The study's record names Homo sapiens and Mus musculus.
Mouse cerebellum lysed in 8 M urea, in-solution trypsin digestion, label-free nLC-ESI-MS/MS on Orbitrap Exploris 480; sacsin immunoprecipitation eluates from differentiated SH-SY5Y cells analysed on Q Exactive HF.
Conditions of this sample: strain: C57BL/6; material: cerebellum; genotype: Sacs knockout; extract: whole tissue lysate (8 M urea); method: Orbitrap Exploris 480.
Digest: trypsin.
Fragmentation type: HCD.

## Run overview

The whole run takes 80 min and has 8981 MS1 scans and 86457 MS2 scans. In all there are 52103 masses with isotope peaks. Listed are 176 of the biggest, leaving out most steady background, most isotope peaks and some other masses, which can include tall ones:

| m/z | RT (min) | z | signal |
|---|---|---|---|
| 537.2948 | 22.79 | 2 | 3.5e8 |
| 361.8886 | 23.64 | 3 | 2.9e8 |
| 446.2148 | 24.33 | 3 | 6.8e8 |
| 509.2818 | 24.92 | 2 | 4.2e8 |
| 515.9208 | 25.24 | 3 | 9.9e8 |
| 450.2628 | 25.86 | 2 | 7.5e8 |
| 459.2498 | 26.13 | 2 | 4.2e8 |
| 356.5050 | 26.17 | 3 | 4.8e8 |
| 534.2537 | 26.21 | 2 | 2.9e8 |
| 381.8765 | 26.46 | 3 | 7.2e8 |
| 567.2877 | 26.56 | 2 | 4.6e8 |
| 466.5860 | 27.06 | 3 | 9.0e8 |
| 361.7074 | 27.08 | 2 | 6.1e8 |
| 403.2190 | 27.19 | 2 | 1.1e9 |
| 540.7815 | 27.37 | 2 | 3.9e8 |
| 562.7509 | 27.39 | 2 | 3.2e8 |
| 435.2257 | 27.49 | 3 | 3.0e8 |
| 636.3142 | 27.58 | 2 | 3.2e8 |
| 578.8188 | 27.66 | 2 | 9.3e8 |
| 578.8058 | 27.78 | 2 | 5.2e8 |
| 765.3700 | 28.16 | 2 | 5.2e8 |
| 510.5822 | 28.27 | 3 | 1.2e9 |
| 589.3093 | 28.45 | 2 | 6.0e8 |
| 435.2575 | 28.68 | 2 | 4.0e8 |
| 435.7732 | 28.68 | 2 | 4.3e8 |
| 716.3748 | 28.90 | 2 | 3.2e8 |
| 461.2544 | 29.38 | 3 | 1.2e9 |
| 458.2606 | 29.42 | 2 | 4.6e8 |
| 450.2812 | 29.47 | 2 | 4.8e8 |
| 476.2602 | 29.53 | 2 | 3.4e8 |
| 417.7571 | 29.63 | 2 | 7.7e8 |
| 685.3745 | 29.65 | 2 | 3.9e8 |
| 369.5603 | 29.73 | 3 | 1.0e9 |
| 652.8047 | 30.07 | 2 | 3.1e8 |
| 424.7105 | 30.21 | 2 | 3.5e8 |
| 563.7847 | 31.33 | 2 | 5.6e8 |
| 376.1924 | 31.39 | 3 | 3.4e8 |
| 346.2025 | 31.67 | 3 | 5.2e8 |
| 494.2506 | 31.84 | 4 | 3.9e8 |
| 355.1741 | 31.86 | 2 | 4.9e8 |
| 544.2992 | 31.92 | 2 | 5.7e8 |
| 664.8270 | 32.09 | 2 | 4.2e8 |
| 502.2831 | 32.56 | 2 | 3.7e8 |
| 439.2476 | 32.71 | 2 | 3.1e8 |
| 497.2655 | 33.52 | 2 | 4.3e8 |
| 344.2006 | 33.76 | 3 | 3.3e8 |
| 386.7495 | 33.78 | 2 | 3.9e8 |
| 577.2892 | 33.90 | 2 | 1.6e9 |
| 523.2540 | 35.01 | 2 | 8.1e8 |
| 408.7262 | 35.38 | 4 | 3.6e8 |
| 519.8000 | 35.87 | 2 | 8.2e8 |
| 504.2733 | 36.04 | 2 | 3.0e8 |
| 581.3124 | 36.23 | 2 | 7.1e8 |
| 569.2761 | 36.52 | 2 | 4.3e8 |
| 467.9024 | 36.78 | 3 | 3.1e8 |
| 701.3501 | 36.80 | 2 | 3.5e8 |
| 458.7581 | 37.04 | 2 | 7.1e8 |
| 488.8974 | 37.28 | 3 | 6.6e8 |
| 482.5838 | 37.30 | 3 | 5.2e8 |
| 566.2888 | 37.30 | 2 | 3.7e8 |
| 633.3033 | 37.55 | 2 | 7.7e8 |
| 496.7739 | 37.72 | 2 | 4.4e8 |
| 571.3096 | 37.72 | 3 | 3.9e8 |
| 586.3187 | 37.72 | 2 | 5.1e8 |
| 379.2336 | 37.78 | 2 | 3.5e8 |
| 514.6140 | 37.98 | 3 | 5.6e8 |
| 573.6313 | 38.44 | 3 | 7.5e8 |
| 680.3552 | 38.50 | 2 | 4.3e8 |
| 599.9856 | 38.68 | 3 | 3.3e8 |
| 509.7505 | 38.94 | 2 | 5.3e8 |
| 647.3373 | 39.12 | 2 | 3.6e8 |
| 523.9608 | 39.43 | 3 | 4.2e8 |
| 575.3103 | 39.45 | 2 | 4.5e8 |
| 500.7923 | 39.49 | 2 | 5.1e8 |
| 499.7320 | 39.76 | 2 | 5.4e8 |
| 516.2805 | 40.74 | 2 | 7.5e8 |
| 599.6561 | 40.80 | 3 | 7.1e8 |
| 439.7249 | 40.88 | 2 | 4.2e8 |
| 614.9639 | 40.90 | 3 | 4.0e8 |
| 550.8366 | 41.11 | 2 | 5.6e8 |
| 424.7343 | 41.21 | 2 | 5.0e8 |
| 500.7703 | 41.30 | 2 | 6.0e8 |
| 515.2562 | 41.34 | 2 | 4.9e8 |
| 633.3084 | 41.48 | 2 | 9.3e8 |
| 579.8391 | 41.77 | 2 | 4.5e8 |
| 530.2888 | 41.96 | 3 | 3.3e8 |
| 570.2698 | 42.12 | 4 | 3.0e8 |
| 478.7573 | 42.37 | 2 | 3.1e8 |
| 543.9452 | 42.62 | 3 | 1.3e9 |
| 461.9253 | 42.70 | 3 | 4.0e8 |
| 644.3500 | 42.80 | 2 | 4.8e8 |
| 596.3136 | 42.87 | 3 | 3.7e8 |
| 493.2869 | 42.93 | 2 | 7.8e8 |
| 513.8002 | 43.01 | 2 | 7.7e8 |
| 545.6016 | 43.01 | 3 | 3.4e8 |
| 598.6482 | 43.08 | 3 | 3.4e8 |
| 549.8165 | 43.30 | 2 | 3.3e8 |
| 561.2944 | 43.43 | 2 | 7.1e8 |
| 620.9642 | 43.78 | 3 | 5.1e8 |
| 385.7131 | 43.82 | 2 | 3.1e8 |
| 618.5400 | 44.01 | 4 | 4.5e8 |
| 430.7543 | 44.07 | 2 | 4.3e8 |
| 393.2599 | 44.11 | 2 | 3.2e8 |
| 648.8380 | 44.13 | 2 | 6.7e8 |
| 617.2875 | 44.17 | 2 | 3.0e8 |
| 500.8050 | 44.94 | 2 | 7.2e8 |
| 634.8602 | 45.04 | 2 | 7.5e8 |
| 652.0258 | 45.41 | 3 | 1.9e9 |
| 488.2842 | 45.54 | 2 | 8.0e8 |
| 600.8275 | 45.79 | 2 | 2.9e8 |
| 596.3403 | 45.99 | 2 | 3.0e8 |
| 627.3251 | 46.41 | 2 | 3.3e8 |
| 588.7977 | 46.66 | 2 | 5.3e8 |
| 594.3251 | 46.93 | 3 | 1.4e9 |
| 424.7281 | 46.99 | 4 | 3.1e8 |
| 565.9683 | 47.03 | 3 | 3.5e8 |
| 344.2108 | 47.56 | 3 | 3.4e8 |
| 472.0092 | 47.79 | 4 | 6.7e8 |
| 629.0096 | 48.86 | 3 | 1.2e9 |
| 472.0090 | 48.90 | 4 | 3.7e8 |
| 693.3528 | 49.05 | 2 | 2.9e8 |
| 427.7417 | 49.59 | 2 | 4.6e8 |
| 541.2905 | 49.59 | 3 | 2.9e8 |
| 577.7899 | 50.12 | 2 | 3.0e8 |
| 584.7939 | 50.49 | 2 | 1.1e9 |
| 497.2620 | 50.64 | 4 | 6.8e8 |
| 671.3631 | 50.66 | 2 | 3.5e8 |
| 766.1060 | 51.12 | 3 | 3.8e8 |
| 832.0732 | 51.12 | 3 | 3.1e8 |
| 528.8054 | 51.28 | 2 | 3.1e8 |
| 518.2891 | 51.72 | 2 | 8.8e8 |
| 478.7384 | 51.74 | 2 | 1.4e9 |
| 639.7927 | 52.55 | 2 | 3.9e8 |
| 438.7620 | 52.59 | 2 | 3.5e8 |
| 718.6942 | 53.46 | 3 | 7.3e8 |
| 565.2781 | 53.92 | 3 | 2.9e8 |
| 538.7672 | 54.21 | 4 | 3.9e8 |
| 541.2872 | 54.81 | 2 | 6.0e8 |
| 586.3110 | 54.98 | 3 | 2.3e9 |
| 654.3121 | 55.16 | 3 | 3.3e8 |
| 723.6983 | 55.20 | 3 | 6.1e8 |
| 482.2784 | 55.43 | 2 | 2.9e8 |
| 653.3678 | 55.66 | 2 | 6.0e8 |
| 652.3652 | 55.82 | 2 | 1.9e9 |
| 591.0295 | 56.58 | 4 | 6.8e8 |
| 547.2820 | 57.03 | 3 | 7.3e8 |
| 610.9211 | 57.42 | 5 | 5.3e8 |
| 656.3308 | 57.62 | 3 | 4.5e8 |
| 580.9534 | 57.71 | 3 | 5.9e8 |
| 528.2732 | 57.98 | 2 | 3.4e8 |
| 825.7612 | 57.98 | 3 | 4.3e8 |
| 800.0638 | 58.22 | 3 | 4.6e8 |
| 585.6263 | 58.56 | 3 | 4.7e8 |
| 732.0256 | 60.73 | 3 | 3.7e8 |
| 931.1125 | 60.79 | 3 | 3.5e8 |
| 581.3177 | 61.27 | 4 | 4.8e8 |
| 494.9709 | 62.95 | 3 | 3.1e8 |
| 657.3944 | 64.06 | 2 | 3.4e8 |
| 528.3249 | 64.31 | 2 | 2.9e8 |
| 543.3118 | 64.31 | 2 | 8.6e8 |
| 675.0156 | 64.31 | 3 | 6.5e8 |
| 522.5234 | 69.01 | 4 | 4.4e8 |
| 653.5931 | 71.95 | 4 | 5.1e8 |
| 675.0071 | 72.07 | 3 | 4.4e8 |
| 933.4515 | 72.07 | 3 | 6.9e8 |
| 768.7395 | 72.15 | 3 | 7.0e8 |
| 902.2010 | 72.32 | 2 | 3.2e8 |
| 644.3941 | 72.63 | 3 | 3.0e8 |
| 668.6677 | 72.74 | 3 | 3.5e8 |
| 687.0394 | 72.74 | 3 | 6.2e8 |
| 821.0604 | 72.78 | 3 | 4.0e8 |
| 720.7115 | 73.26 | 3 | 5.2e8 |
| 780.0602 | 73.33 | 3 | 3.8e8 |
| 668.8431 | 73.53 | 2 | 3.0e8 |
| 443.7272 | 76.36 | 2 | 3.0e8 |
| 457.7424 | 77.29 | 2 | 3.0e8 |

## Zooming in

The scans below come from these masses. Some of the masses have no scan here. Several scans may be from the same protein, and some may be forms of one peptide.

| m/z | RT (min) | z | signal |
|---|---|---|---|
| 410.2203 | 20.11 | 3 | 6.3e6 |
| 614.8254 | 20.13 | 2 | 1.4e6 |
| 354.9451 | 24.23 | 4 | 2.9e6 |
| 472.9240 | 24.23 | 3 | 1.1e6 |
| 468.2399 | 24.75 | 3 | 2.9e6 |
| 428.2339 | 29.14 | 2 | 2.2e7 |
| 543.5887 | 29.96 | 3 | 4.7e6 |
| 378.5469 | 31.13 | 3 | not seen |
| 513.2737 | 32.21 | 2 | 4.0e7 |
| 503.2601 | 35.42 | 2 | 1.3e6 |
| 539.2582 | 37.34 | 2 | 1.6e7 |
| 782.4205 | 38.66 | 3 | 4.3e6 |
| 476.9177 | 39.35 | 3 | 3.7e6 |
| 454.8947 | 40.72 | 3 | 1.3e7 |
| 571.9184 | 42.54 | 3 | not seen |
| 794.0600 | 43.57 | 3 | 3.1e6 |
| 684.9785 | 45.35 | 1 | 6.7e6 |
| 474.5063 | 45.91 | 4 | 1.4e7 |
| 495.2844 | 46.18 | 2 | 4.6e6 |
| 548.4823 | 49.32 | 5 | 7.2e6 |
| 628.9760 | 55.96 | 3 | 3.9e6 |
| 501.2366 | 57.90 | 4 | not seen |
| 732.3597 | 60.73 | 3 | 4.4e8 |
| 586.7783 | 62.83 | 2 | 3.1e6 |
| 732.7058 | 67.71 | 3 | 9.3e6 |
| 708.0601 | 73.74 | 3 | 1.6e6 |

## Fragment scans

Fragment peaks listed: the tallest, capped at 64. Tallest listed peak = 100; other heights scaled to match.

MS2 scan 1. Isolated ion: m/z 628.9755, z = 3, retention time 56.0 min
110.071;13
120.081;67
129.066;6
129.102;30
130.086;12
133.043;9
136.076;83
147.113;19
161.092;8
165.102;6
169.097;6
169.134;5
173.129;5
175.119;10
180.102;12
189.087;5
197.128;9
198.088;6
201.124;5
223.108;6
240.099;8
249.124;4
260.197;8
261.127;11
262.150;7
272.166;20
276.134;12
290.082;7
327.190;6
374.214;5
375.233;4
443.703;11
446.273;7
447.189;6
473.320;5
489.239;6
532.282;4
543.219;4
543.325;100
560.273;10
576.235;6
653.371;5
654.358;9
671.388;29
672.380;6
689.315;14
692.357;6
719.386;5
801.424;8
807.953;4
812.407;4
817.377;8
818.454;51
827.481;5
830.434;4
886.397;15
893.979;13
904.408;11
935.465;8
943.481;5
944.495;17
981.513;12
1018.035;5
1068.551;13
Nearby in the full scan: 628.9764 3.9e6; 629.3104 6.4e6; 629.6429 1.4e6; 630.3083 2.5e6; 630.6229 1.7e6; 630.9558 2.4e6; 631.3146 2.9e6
Candidate peptides: {"LM[Oxidation]IDAEQSYFQPAISR": 0.99}
From: Proline dehydrogenase 1, mitochondrial (Prodh, Q9WU79)
Peak identities: [(175.119, "y1"), (262.150, "y2"), (375.233, "y3"), (446.273, "y4"), (543.325, "y5"), (272.166, "y5 2+"), (671.388, "y6"), (818.454, "y7"), (981.513, "y8"), (1068.551, "y9"), (261.127, "b2"), (374.214, "b3"), (489.239, "b4"), (560.273, "b5"), (689.315, "b6"), (817.377, "b7"), (904.408, "b8"), (653.371, "y6-H2O"), (654.358, "y6-NH3"), (327.190, "y6-H2O 2+"), (801.424, "y7-NH3"), (197.128, "b2-CH4SO"), (886.397, "b8-H2O"), (532.282, "a5"), (169.097, "int PA"), (173.129, "int IS-CO"), (201.124, "int IS"), (276.134, "int FQ"), (447.189, "int M[Oxidation]IDA"), (120.081, "F immonium"), (136.076, "Y immonium")]

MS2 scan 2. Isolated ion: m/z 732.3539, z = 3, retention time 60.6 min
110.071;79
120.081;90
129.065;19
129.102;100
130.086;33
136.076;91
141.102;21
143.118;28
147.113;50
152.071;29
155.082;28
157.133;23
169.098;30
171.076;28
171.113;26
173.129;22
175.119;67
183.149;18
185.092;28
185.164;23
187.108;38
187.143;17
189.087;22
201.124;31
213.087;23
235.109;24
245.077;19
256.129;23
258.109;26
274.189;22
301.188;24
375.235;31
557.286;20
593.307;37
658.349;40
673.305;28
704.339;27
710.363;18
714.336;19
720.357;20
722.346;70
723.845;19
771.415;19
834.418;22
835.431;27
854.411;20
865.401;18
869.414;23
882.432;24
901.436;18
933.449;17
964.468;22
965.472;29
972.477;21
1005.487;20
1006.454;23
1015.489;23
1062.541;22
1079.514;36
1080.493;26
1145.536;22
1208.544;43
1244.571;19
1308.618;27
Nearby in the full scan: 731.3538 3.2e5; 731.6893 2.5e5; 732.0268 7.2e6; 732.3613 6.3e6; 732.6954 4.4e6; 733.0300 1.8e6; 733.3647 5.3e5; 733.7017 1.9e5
Candidate peptides: {"TSSPAIQNSVEDELEM[Oxidation]ATVR with an M+2 precursor": 0.98}
From: Kv channel-interacting protein 4 (Kcnip4, Q6PHZ8)
Peak identities: [(175.119, "y1"), (274.189, "y2"), (375.235, "y3"), (593.307, "y5"), (722.346, "y6"), (835.431, "y7"), (964.468, "y8"), (1079.514, "y9"), (1208.544, "y10"), (189.087, "b2"), (557.286, "b6"), (658.349, "y6-CH4SO"), (704.339, "y6-H2O"), (171.076, "b2-H2O"), (258.109, "b3-H2O"), (869.414, "b9-NH3"), (256.129, "int SPA"), (965.472, "y8 13C")]

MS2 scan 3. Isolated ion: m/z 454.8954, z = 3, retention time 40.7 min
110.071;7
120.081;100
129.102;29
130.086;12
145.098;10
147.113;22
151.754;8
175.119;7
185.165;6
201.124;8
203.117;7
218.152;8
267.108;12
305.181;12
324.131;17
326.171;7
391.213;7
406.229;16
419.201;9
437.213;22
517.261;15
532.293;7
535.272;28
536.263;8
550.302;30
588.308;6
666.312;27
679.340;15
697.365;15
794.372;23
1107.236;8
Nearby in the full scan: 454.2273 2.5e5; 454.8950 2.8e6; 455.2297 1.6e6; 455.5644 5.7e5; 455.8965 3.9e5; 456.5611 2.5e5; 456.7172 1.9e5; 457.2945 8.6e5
Candidate peptides: {"EHGLIFMETSAK": 0.99}
From: Ras-related protein Rab-2A (Rab2a, P53994) (or a close relative)
Peak identities: [(147.113, "y1"), (218.152, "y2"), (305.181, "y3"), (406.229, "y4"), (535.272, "y5"), (666.312, "y6"), (267.108, "b2"), (324.131, "b3"), (437.213, "b4"), (550.302, "b5"), (697.365, "b6"), (129.102, "y1-H2O"), (130.086, "y1-NH3"), (201.124, "y2-NH3"), (517.261, "y5-H2O"), (419.201, "b4-H2O"), (532.293, "b5-H2O"), (110.071, "H immonium"), (120.081, "F immonium")]

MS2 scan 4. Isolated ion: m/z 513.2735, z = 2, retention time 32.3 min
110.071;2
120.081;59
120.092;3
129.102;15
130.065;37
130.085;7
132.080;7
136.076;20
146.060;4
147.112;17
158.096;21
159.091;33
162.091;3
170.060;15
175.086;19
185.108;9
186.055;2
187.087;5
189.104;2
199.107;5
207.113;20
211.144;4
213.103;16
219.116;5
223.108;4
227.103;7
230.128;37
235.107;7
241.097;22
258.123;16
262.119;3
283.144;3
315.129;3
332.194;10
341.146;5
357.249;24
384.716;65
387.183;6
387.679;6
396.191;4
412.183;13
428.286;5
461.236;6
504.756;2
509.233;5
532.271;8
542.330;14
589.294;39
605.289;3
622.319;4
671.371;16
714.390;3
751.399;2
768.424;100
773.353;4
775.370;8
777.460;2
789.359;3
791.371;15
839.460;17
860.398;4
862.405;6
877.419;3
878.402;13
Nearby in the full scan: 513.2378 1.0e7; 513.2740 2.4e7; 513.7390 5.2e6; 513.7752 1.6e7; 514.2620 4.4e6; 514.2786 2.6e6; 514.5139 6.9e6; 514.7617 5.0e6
Candidate peptides: {"WAPENAPLK": 0.99}
From: Cofilin-1 (Cfl1, P18760)
Peak identities: [(147.112, "y1"), (357.249, "y3"), (428.286, "y4"), (542.330, "y5"), (671.371, "y6"), (768.424, "y7"), (384.716, "y7 2+"), (839.460, "y8"), (258.123, "b2"), (129.102, "y1-H2O"), (130.085, "y1-NH3"), (751.399, "y7-NH3"), (862.405, "b8-NH3"), (230.128, "a2"), (504.756, "parent-NH3 2+"), (199.107, "int PE-CO"), (211.144, "int PL"), (227.103, "int PE"), (315.129, "int ENA"), (341.146, "int PEN"), (412.183, "int APEN"), (509.233, "int PENAP"), (622.319, "int PENAPL"), (159.091, "W immonium")]

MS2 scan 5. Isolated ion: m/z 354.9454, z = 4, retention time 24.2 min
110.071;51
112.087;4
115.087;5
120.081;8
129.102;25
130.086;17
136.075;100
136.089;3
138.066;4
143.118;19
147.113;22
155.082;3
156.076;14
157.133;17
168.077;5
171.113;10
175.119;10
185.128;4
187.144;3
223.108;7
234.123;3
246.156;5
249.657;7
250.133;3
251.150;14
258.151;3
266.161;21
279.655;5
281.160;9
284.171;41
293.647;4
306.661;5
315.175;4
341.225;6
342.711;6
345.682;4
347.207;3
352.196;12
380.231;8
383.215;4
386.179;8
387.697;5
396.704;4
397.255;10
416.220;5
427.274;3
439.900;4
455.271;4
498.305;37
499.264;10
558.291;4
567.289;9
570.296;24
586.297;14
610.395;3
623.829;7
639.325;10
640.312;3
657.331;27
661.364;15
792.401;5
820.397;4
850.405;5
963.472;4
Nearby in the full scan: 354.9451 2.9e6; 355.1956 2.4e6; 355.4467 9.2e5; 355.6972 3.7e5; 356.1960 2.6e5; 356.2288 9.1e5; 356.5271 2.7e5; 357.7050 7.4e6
Candidate peptides: {"VALRNDSYTLHK": 0.99}
From: 26S proteasome regulatory subunit 8 (Psmc5, P62196)
Peak identities: [(147.113, "y1"), (284.171, "y2"), (397.255, "y3"), (498.305, "y4"), (249.657, "y4 2+"), (661.364, "y5"), (567.289, "y9 2+"), (623.829, "y10 2+"), (416.220, "y10 3+"), (439.900, "y11 3+"), (171.113, "b2"), (129.102, "y1-H2O"), (130.086, "y1-NH3"), (266.161, "y2-H2O"), (380.231, "y3-NH3"), (558.291, "b10-H2O 2+"), (143.118, "a2"), (157.133, "int AL-CO"), (185.128, "int AL"), (251.150, "int LH"), (352.196, "int TLH"), (386.179, "int RND"), (455.271, "int ALRN"), (499.264, "int LRND"), (110.071, "H immonium"), (112.087, "R-NH3 immonium"), (136.075, "Y immonium")]

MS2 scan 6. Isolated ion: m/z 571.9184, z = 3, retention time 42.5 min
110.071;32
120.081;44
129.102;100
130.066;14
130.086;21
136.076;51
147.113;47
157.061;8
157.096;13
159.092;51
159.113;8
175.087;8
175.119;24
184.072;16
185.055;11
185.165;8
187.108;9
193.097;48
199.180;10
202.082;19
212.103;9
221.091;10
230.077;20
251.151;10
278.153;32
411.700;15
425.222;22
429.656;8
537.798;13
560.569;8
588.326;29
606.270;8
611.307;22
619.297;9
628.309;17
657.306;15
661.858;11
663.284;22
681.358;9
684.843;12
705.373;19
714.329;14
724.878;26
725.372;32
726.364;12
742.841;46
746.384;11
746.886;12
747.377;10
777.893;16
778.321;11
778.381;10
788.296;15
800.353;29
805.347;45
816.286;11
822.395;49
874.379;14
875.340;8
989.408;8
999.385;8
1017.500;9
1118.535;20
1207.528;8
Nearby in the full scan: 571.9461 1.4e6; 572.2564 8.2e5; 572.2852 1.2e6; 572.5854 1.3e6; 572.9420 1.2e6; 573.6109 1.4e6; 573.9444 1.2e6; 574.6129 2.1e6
Candidate peptides: {"NDGNYRGDPNWFMK": 0.99}
From: Transgelin (Tagln, P37804)
Peak identities: [(147.113, "y1"), (278.153, "y2"), (425.222, "y3"), (822.395, "y6"), (411.700, "y6 2+"), (657.306, "y10 2+"), (714.329, "y11 2+"), (742.841, "y12 2+"), (800.353, "y13 2+"), (230.077, "b2"), (989.408, "b9"), (129.102, "y1-H2O"), (130.086, "y1-NH3"), (202.082, "a2"), (120.081, "F immonium"), (136.076, "Y immonium"), (159.092, "W immonium")]

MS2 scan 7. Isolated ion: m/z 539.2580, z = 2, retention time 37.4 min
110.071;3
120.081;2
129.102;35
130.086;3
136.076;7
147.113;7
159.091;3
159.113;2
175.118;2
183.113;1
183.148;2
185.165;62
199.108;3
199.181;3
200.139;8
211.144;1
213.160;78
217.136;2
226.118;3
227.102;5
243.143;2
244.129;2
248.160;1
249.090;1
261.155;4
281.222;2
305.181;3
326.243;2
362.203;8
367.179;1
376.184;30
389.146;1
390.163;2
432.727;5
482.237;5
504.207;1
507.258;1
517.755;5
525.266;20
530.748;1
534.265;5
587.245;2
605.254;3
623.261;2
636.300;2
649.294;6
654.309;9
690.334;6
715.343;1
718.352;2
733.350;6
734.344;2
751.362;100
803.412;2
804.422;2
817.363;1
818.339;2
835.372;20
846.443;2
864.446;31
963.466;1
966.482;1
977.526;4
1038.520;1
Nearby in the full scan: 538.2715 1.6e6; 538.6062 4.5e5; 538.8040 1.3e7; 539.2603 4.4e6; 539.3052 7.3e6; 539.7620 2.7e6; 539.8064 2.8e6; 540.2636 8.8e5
Candidate peptides: {"[Carbamyl]-AKWDSWNK": 0.40}
From: Acyl-CoA-binding protein (Dbi, P31786), if the peptide is right
Peak identities: [(147.113, "y1"), (261.155, "y2"), (534.265, "y4"), (649.294, "y5"), (835.372, "y6"), (963.466, "y7"), (482.237, "y7 2+"), (243.143, "b2"), (817.363, "b6"), (129.102, "y1-H2O"), (130.086, "y1-NH3"), (244.129, "y2-NH3"), (818.339, "y6-NH3"), (226.118, "b2-NH3"), (530.748, "parent-NH3 2+"), (159.091, "W immonium")]

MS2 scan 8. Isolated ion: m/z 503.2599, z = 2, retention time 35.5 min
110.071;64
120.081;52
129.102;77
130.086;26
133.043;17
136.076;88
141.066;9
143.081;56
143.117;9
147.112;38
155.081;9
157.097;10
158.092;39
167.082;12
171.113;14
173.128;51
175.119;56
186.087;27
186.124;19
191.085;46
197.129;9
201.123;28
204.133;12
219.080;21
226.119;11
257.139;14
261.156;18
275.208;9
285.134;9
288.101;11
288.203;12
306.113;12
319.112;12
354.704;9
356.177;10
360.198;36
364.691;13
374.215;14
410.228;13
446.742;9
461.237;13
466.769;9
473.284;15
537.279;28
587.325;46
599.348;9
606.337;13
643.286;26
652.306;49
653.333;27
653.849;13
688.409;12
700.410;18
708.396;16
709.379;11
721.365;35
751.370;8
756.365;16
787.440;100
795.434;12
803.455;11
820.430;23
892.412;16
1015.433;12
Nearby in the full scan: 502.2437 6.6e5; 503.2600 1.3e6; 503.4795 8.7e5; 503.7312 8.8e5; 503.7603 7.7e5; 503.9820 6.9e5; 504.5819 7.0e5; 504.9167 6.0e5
Candidate peptides: {"SMSLNIGGAR": 0.99}
From: Phosphatidylinositol 4-kinase alpha (Pi4ka, E9Q3L2)
Peak identities: [(175.119, "y1"), (360.198, "y4"), (473.284, "y5"), (587.325, "y6"), (700.410, "y7"), (787.440, "y8"), (219.080, "b2"), (306.113, "b3"), (158.092, "y1-NH3"), (288.101, "b3-H2O"), (191.085, "a2"), (186.087, "int GGA")]

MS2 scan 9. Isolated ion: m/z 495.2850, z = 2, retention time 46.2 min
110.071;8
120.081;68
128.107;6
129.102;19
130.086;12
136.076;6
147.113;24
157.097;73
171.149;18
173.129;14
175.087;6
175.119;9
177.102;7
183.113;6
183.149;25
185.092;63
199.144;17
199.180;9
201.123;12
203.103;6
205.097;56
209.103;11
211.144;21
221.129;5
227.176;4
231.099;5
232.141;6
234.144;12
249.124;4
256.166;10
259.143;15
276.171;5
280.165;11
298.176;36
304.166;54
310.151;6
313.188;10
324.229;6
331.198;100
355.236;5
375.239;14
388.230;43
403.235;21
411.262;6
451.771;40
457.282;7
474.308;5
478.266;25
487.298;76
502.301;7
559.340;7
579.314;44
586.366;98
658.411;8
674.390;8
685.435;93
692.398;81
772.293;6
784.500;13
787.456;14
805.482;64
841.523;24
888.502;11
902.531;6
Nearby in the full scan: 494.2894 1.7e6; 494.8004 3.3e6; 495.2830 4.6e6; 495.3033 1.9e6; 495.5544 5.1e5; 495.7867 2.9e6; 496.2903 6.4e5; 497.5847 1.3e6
Candidate peptides: {"SPLLTFPSK": 0.99}
From: Phosphatidylinositol 4-kinase alpha (Pi4ka, E9Q3L2)
Peak identities: [(147.113, "y1"), (234.144, "y2"), (331.198, "y3"), (478.266, "y4"), (579.314, "y5"), (692.398, "y6"), (805.482, "y7"), (902.531, "y8"), (451.771, "y8 2+"), (185.092, "b2"), (298.176, "b3"), (411.262, "b4"), (129.102, "y1-H2O"), (130.086, "y1-NH3"), (313.188, "y3-H2O"), (674.390, "y6-H2O"), (280.165, "b3-H2O"), (157.097, "a2"), (183.149, "int PL-CO"), (199.180, "int LL-CO"), (211.144, "int PL"), (221.129, "int TF-CO"), (227.176, "int LL"), (249.124, "int TF"), (324.229, "int PLL"), (120.081, "F immonium")]
Another precursor seems to contribute: FGVVVVGVGR (2+), giving y1 175.119, b2 205.097, y2 232.141, b3 304.166, y4 388.230, b4 403.235, y5 487.298, b5 502.301, y6 586.366, y7 685.435, y8 784.500, y9 841.523

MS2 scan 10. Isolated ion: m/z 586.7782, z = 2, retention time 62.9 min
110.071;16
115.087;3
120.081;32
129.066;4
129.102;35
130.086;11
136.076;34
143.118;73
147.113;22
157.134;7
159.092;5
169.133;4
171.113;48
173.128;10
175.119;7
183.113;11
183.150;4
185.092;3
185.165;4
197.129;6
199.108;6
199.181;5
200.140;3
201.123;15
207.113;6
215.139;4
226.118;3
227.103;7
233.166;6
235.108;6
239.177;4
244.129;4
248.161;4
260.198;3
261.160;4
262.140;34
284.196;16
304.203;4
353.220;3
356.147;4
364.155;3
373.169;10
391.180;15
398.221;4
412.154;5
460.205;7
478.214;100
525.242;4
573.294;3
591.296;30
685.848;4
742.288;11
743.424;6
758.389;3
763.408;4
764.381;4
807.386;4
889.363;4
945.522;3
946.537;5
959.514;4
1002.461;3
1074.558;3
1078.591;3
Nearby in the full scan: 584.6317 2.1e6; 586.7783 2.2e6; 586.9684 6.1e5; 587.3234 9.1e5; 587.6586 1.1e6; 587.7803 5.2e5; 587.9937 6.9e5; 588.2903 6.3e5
Candidate peptides: {"AVLFC[Trioxidation]LSEDK": 0.90}
From: Cofilin-1 (Cfl1, P18760)
Peak identities: [(147.113, "y1"), (262.140, "y2"), (391.180, "y3"), (478.214, "y4"), (591.296, "y5"), (742.288, "y6"), (889.363, "y7"), (171.113, "b2"), (284.196, "b3"), (129.102, "y1-H2O"), (130.086, "y1-NH3"), (244.129, "y2-H2O"), (373.169, "y3-H2O"), (460.205, "y4-H2O"), (573.294, "y5-H2O"), (143.118, "a2"), (173.128, "int LS-CO"), (183.113, "int LS-H2O"), (201.123, "int LS"), (233.166, "int LF-CO"), (261.160, "int LF"), (412.154, "int LFC[Trioxidation]"), (120.081, "F immonium")]

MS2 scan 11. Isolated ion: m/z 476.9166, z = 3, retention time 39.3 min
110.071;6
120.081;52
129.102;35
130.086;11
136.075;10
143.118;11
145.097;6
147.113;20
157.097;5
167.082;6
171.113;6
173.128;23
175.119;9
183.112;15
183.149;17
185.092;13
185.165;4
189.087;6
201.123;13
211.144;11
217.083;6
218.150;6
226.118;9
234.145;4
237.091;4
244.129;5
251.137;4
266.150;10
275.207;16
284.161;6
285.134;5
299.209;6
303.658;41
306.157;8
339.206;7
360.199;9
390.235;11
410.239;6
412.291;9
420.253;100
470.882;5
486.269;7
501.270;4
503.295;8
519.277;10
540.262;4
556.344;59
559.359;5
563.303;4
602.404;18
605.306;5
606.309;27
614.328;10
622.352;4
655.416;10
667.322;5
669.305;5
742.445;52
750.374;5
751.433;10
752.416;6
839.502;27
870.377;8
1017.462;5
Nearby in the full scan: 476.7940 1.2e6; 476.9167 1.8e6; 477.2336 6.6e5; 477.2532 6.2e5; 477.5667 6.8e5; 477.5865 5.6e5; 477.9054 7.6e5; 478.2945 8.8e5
Candidate peptides: {"KAVLFC[Trioxidation]LSEDKK": 0.90}
From: Cofilin-1 (Cfl1, P18760)
Peak identities: [(147.113, "y1"), (275.207, "y2"), (390.235, "y3"), (519.277, "y4"), (606.309, "y5"), (303.658, "y5 2+"), (360.199, "y6 2+"), (1017.462, "y8"), (299.209, "b3"), (412.291, "b4"), (559.359, "b5"), (129.102, "y1-H2O"), (130.086, "y1-NH3"), (501.270, "y4-H2O"), (251.137, "y4-H2O 2+"), (183.112, "b2-NH3"), (120.081, "F immonium")]

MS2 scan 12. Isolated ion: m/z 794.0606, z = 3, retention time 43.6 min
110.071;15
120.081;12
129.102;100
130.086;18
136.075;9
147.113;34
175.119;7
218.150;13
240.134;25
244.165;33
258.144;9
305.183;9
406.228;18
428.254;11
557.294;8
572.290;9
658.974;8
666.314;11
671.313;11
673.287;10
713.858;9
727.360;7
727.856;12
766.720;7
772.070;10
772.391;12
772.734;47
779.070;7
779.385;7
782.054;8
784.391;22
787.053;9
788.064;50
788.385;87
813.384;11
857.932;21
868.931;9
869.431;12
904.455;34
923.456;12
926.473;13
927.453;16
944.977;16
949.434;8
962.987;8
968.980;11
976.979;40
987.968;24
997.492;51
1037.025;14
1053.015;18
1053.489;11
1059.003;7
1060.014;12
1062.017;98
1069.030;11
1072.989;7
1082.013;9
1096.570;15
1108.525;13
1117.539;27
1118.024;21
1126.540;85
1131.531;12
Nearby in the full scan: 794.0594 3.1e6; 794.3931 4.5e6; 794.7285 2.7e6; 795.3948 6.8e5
Against scan 3, the neutral mass is about 1017.50 Da heavier. The peaks in common include that scan's y1, y2, y3, y4 and y6.
Candidate peptides: {"KEEGEAFAREHGLIFMETSAK": 0.99}
From: Ras-related protein Rab-2A (Rab2a, P53994)
Peak identities: [(147.113, "y1"), (218.150, "y2"), (305.183, "y3"), (406.228, "y4"), (666.314, "y6"), (813.384, "y7"), (926.473, "y8"), (1096.570, "y10"), (868.931, "y15 2+"), (904.455, "y16 2+"), (968.980, "y17 2+"), (997.492, "y18 2+"), (1062.017, "y19 2+"), (1126.540, "y20 2+"), (258.144, "b2"), (671.313, "b12 2+"), (727.856, "b13 2+"), (784.391, "b14 2+"), (857.932, "b15 2+"), (923.456, "b16 2+"), (987.968, "b17 2+"), (1082.013, "b19 2+"), (1117.539, "b20 2+"), (129.102, "y1-H2O"), (130.086, "y1-NH3"), (1053.015, "y19-H2O 2+"), (1053.489, "y19-NH3 2+"), (1118.024, "y20-NH3 2+"), (240.134, "b2-H2O"), (1108.525, "b20-H2O 2+"), (788.064, "parent-H2O 3+"), (788.385, "parent-NH3 3+"), (110.071, "H immonium"), (120.081, "F immonium"), (869.431, "y15 2+ 13C")]

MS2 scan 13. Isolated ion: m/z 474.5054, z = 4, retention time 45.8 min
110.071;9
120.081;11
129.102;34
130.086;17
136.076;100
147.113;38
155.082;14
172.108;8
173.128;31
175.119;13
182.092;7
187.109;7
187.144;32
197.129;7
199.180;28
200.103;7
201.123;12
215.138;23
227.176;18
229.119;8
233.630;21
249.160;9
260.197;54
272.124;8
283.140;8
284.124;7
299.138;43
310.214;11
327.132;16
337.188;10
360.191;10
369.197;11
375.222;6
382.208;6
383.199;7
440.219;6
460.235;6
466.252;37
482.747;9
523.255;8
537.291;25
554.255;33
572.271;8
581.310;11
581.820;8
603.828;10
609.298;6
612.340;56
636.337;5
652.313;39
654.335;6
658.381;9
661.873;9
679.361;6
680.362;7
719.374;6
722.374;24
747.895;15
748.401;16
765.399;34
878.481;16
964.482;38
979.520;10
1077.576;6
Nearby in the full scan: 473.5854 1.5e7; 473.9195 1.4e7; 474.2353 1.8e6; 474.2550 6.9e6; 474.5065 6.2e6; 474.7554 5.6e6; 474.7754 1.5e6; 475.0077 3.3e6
Candidate peptides: {"[Gln->pyro-Glu]-QATVGDVNTDRPGLLDLK": 0.90}
From: Acyl-CoA-binding protein (Dbi, P31786)
Peak identities: [(147.113, "y1"), (260.197, "y2"), (375.222, "y3"), (284.124, "b3"), (440.219, "b5"), (129.102, "y1-H2O"), (130.086, "y1-NH3"), (612.340, "y11-H2O 2+"), (661.873, "y12-H2O 2+"), (747.895, "y14-H2O 2+"), (748.401, "y14-NH3 2+"), (155.082, "a2"), (272.124, "int VGD")]
Another precursor seems to contribute: YYITIIDAPGHR (3+), giving y1 175.119, b2 327.132, y3 369.197, y4 466.252, y5 537.291, y6 652.313, y7 765.399, y8 878.481

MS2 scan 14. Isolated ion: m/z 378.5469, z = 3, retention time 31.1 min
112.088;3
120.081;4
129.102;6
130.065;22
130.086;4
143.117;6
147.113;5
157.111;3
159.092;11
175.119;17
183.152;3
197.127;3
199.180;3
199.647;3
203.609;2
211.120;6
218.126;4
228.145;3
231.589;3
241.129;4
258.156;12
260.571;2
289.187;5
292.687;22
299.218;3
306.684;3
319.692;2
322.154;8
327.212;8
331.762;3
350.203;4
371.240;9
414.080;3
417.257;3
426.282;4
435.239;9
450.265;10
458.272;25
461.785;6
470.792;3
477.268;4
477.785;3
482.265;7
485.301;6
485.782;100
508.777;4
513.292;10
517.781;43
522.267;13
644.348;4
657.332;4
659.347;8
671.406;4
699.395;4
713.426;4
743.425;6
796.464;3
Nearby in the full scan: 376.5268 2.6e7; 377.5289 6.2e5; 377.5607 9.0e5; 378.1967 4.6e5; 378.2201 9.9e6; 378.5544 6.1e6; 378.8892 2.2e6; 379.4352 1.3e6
Candidate peptides: {"VARVWSLM[Oxidation]R": 0.99}
From: MICOS complex subunit MIC13 (Micos13, Q8R404)
Peak identities: [(175.119, "y1"), (322.154, "y2"), (435.239, "y3"), (218.126, "y3 2+"), (522.267, "y4"), (482.265, "y7 2+"), (517.781, "y8 2+"), (327.212, "b3"), (426.282, "b4"), (306.684, "b5 2+"), (699.395, "b6"), (350.203, "b6 2+"), (258.156, "y2-CH4SO"), (371.240, "y3-CH4SO"), (458.272, "y4-CH4SO"), (644.348, "y5-CH4SO"), (450.265, "y7-CH4SO 2+"), (485.782, "y8-CH4SO 2+"), (508.777, "y8-H2O 2+"), (143.117, "a2"), (299.218, "a3"), (513.292, "int ARVW"), (112.088, "R-NH3 immonium"), (159.092, "W immonium")]

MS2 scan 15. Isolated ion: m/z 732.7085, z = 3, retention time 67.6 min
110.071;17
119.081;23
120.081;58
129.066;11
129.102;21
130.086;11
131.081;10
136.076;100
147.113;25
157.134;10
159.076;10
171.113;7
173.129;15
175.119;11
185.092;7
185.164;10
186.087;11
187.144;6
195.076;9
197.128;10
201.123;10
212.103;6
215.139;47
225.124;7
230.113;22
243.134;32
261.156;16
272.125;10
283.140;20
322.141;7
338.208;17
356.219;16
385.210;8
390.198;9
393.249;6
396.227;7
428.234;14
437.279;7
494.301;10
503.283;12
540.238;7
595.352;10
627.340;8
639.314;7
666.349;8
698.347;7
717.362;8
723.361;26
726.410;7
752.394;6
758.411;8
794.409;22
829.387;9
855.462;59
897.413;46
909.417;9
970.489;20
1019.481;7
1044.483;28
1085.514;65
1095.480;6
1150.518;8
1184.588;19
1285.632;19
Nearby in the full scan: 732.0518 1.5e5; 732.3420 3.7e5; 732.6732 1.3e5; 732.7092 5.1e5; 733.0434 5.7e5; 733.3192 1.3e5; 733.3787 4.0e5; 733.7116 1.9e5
Candidate peptides: {"EILVGDVGQTVDDPYTTFVK": 0.99}
From: Cofilin-1 (Cfl1, P18760)
Peak identities: [(147.113, "y1"), (393.249, "y3"), (197.128, "y3 2+"), (494.301, "y4"), (595.352, "y5"), (758.411, "y6"), (855.462, "y7"), (428.234, "y7 2+"), (970.489, "y8"), (1085.514, "y9"), (1184.588, "y10"), (1285.632, "y11"), (243.134, "b2"), (356.219, "b3"), (627.340, "b6"), (726.410, "b7"), (129.102, "y1-H2O"), (130.086, "y1-NH3"), (698.347, "y12-H2O 2+"), (225.124, "b2-H2O"), (338.208, "b3-H2O"), (437.279, "b4-H2O"), (215.139, "a2"), (173.129, "int TV-CO"), (186.087, "int GQ"), (201.123, "int TV"), (212.103, "int QT-H2O"), (230.113, "int QT"), (272.125, "int VGD"), (385.210, "int LVGD"), (120.081, "F immonium"), (136.076, "Y immonium")]

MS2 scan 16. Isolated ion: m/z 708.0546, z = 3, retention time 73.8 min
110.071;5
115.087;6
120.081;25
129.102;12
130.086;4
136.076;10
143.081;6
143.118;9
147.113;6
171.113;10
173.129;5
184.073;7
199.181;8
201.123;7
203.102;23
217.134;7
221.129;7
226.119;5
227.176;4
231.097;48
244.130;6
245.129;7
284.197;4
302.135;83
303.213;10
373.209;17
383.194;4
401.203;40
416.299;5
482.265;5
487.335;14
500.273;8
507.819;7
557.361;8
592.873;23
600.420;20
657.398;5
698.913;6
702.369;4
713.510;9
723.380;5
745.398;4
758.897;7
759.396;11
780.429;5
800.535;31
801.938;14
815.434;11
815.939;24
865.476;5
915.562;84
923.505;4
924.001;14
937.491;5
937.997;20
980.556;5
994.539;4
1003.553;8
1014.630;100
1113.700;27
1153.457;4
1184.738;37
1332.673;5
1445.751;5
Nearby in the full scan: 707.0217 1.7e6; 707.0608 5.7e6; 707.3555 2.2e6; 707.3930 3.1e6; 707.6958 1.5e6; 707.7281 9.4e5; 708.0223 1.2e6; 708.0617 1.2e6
Candidate peptides: {"HFLDYFDAVIPKM[Oxidation]ILRK": 0.90}
From: Mdm2-binding protein (MTBP, Q96DY7, Homo sapiens)
Peak identities: [(147.113, "y1"), (303.213, "y2"), (416.299, "y3"), (1014.630, "y8"), (507.819, "y8 2+"), (1113.700, "y9"), (557.361, "y9 2+"), (1184.738, "y10"), (592.873, "y10 2+"), (130.086, "y1-NH3"), (702.369, "parent-NH3 3+"), (110.071, "H immonium"), (120.081, "F immonium"), (136.076, "Y immonium")]

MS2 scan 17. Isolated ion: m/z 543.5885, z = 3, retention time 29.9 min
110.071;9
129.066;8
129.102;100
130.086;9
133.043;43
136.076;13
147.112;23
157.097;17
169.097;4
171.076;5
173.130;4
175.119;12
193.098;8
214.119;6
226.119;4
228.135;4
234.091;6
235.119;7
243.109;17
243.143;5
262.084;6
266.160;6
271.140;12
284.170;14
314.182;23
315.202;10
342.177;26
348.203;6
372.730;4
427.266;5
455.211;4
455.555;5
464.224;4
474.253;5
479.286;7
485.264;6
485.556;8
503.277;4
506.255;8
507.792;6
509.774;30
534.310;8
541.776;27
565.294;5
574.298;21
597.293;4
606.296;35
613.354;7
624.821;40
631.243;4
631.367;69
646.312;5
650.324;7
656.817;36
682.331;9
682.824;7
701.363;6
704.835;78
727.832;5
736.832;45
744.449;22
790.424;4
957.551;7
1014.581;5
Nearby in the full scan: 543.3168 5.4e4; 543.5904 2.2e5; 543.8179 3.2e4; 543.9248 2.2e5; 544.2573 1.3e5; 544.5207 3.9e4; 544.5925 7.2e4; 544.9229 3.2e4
Candidate peptides: {"GVC[Carbamidomethyl]TEAGM[Oxidation]YALRER": 0.90}
From: 26S proteasome regulatory subunit 8 (Psmc5, P62196)
Peak identities: [(175.119, "y1"), (506.255, "y8 2+"), (541.776, "y9 2+"), (606.296, "y10 2+"), (656.817, "y11 2+"), (736.832, "y12 2+"), (157.097, "b2"), (727.832, "b13 2+"), (314.182, "y5-NH3 2+"), (790.424, "y6-NH3"), (474.253, "y8-CH4SO 2+"), (509.774, "y9-CH4SO 2+"), (574.298, "y10-CH4SO 2+"), (597.293, "y10-H2O 2+"), (624.821, "y11-CH4SO 2+"), (704.835, "y12-CH4SO 2+"), (129.102, "a2"), (133.043, "C(cam) immonium"), (136.076, "Y immonium")]

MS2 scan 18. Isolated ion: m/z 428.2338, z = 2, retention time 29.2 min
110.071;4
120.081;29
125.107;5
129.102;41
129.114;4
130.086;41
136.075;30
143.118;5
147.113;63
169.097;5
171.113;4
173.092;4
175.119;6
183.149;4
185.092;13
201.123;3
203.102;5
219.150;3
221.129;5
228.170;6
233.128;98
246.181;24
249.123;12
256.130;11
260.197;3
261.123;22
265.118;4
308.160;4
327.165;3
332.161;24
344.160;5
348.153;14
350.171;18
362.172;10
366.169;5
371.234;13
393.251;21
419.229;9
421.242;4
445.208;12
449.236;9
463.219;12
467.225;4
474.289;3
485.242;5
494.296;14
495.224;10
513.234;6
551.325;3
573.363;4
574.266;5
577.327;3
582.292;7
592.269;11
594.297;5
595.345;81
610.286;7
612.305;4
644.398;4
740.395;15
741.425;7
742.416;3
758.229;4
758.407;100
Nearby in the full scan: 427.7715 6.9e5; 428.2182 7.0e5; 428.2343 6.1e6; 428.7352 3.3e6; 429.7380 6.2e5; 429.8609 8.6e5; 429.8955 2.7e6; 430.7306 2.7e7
Relative to scan 15, the neutral mass is about 1340.65 Da lighter. Recurring here: that scan's y1, y3, y4, y5 and y6.
Candidate peptides: {"PYTTFVK": 0.99}
From: Cofilin-1 (Cfl1, P18760)
Peak identities: [(147.113, "y1"), (246.181, "y2"), (393.251, "y3"), (494.296, "y4"), (595.345, "y5"), (758.407, "y6"), (261.123, "b2"), (362.172, "b3"), (463.219, "b4"), (610.286, "b5"), (129.102, "y1-H2O"), (130.086, "y1-NH3"), (228.170, "y2-H2O"), (740.395, "y6-H2O"), (344.160, "b3-H2O"), (445.208, "b4-H2O"), (233.128, "a2"), (582.292, "a5"), (419.229, "parent-H2O 2+"), (185.092, "int TT-H2O"), (203.102, "int TT"), (221.129, "int TF-CO"), (249.123, "int TF"), (265.118, "int YT"), (332.161, "int TTF-H2O"), (350.171, "int TTF"), (449.236, "int TTFV"), (513.234, "int YTTF"), (120.081, "F immonium"), (136.075, "Y immonium")]

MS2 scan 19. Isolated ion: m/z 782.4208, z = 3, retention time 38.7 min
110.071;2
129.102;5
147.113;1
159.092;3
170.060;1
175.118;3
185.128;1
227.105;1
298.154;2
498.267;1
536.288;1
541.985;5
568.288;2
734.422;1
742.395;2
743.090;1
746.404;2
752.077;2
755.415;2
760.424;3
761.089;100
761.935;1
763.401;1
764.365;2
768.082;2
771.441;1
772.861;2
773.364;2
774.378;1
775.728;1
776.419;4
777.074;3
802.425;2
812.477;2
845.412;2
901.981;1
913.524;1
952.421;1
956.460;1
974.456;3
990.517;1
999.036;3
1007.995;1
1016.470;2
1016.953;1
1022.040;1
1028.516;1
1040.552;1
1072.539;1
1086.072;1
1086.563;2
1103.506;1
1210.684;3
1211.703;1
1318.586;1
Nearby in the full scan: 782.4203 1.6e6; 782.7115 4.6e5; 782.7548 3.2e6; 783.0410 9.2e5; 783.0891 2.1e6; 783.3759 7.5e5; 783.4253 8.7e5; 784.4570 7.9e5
Candidate peptides: {"IAM[Oxidation]GAFDRTRPTVAAGAVGLAQR": 0.90}
From: Medium-chain specific acyl-CoA dehydrogenase, mitochondrial (Acadm, P45952)
Peak identities: [(175.118, "y1"), (771.441, "y8"), (913.524, "y10"), (1210.684, "y13"), (734.422, "y15 2+"), (812.477, "y16 2+"), (185.128, "b2"), (568.288, "b10 2+"), (1022.040, "b21 2+"), (1086.072, "b22 2+"), (999.036, "y20-NH3 2+"), (1072.539, "y21-NH3 2+"), (761.089, "parent-CH4SO 3+"), (776.419, "parent-H2O 3+")]
Another precursor seems to contribute: WKKPFDPENTEEAEFHVDK (3+), giving y1 147.113, y4 498.267, y6 774.378, b6 802.425, y7 845.412, y8 974.456, b8 1028.516, y11 1318.586

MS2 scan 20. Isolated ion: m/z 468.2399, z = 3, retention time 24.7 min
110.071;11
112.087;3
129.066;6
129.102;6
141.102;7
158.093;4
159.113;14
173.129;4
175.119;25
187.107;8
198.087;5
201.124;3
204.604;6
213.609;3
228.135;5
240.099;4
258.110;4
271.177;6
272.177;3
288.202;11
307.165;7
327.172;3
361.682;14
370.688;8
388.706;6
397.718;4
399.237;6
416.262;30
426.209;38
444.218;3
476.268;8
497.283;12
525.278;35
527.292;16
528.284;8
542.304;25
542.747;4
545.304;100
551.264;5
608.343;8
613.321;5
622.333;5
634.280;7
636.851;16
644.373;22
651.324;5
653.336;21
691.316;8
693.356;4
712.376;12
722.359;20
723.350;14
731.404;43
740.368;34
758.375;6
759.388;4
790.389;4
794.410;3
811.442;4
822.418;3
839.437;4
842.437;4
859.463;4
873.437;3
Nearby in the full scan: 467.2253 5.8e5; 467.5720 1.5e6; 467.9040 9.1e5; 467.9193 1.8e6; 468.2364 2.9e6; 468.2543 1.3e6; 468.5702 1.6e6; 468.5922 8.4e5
Candidate peptides: {"NRYAGEVHGMIR": 0.90}
From: Phosphatidylinositol 4-kinase alpha (Pi4ka, E9Q3L2)
Peak identities: [(175.119, "y1"), (288.202, "y2"), (476.268, "y4"), (613.321, "y5"), (307.165, "y5 2+"), (691.316, "b6"), (790.389, "b7"), (158.093, "y1-NH3"), (271.177, "y2-NH3"), (110.071, "H immonium"), (112.087, "R-NH3 immonium")]

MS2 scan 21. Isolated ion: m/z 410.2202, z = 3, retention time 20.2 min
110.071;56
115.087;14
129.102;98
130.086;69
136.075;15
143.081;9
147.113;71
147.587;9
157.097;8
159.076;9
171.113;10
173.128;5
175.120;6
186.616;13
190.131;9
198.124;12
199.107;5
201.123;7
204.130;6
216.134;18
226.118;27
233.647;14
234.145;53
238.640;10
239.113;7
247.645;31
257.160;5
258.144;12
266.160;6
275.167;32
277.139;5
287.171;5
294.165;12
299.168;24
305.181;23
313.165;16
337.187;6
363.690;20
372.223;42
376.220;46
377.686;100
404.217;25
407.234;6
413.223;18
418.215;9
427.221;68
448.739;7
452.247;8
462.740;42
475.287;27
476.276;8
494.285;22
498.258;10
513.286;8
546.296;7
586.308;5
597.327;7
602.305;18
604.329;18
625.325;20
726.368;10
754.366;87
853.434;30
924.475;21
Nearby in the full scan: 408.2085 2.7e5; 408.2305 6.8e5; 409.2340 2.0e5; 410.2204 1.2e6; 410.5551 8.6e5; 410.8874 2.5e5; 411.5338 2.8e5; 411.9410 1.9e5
Candidate peptides: {"HRISMEVAASK": 0.99}
From: 1-acyl-sn-glycerol-3-phosphate acyltransferase gamma (Agpat3, Q9D517)
Peak identities: [(147.113, "y1"), (234.145, "y2"), (305.181, "y3"), (376.220, "y4"), (475.287, "y5"), (604.329, "y6"), (546.296, "y10 2+"), (294.165, "b2"), (147.587, "b2 2+"), (204.130, "b3 2+"), (494.285, "b4"), (247.645, "b4 2+"), (625.325, "b5"), (313.165, "b5 2+"), (754.366, "b6"), (377.686, "b6 2+"), (853.434, "b7"), (427.221, "b7 2+"), (924.475, "b8"), (462.740, "b8 2+"), (498.258, "b9 2+"), (129.102, "y1-H2O"), (130.086, "y1-NH3"), (216.134, "y2-H2O"), (287.171, "y3-H2O"), (277.139, "b2-NH3"), (476.276, "b4-H2O"), (238.640, "b4-H2O 2+"), (418.215, "b7-H2O 2+"), (597.327, "a5"), (726.368, "a6"), (404.217, "parent-H2O 3+"), (115.087, "int AA-CO"), (143.081, "int AA"), (159.076, "int AS"), (171.113, "int VA"), (173.128, "int IS-CO"), (201.123, "int IS"), (110.071, "H immonium")]

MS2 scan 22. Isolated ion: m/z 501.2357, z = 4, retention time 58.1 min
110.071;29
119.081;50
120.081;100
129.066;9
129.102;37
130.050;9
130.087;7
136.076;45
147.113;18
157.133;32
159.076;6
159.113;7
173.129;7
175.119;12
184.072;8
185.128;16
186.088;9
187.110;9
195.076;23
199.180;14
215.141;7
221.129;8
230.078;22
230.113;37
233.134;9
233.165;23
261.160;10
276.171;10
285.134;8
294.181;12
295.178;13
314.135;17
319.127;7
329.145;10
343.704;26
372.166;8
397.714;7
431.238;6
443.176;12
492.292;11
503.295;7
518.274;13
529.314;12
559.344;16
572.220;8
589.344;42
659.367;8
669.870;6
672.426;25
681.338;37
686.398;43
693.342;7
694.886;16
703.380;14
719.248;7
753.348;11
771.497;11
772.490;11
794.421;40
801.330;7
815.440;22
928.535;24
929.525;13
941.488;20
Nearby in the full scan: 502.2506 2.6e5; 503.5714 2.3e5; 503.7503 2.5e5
Candidate peptides: {"TQPTDEEM[Oxidation]LFIYSHFK": 0.99}
From: Acyl-CoA-binding protein (Dbi, P31786)
Peak identities: [(147.113, "y1"), (294.181, "y2"), (431.238, "y3"), (518.274, "y4"), (681.338, "y5"), (794.421, "y6"), (397.714, "y6 2+"), (941.488, "y7"), (230.113, "b2"), (801.330, "b7"), (129.102, "y1-H2O"), (130.087, "y1-NH3"), (276.171, "y2-H2O"), (314.135, "int PTD"), (372.166, "int SHF"), (443.176, "int PTDE"), (572.220, "int PTDEE"), (110.071, "H immonium"), (120.081, "F immonium"), (136.076, "Y immonium")]
Another precursor seems to contribute: IANFKIEPPGLFR (3+), giving y1 175.119, b2 185.128, y4 492.292, y5 589.344, y6 686.398, y7 815.440

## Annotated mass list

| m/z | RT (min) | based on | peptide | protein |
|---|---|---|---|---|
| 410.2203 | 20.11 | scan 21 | HRISMEVAASK | Agpat3 |
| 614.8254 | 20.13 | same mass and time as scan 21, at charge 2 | HRISMEVAASK | Agpat3 |
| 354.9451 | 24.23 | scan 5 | VALRNDSYTLHK | Psmc5 |
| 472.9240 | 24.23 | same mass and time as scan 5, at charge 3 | VALRNDSYTLHK | Psmc5 |
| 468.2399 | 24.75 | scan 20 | NRYAGEVHGMIR | Pi4ka |
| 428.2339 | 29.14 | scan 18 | PYTTFVK | Cfl1 |
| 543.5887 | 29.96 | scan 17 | GVC[Carbamidomethyl]TEAGM[Oxidation]YALRER | Psmc5 |
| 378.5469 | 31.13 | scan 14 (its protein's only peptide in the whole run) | VARVWSLM[Oxidation]R | Micos13 (rests on one peptide) |
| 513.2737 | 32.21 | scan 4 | WAPENAPLK | Cfl1 |
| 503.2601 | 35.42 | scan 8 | SMSLNIGGAR | Pi4ka |
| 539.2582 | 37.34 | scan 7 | [Carbamyl]-AKWDSWNK (only a guess) | Dbi, if the peptide is right |
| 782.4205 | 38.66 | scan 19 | IAM[Oxidation]GAFDRTRPTVAAGAVGLAQR | Acadm |
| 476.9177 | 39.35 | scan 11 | KAVLFC[Trioxidation]LSEDKK | Cfl1 |
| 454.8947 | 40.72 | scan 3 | EHGLIFMETSAK | Rab2a (or a close relative) |
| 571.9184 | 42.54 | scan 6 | NDGNYRGDPNWFMK | Tagln |
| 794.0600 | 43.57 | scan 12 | KEEGEAFAREHGLIFMETSAK | Rab2a |
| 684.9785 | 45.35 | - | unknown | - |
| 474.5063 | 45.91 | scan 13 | [Gln->pyro-Glu]-QATVGDVNTDRPGLLDLK | Dbi |
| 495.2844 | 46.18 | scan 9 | SPLLTFPSK | Pi4ka |
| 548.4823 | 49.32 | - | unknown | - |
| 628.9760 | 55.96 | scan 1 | LM[Oxidation]IDAEQSYFQPAISR | Prodh |
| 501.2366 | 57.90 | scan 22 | TQPTDEEM[Oxidation]LFIYSHFK | Dbi |
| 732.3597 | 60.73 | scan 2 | TSSPAIQNSVEDELEM[Oxidation]ATVR with an M+2 precursor | Kcnip4 |
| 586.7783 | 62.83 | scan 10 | AVLFC[Trioxidation]LSEDK | Cfl1 |
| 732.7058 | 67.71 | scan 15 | EILVGDVGQTVDDPYTTFVK | Cfl1 |
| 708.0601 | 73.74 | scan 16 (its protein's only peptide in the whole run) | HFLDYFDAVIPKM[Oxidation]ILRK | MTBP (rests on one peptide) |

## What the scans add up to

- Scans 3 and 12: 2 peptides of Ras-related protein Rab-2A (Rab2a, P53994). These scans cover residues 131-151 of its 212 residues. 1 of the peptides could also come from a close relative.
- Scans 4, 10, 11, 15 and 18: 5 peptides of Cofilin-1 (Cfl1, P18760). These scans cover residues 34-45, 54-73 and 104-112 of its 166 residues.
- Scans 5 and 17: 2 peptides of 26S proteasome regulatory subunit 8 (Psmc5, P62196). These scans cover residues 114-125 and 361-374 of its 406 residues.
- Scans 8, 9 and 20: 3 peptides of Phosphatidylinositol 4-kinase alpha (Pi4ka, E9Q3L2). These scans cover residues 833-841, 1150-1161 and 1330-1339 of its 2105 residues.
- Scans 13 and 22: 2 peptides of Acyl-CoA-binding protein (Dbi, P31786). These scans cover residues 18-51 of its 87 residues. Scan 7 may belong here too.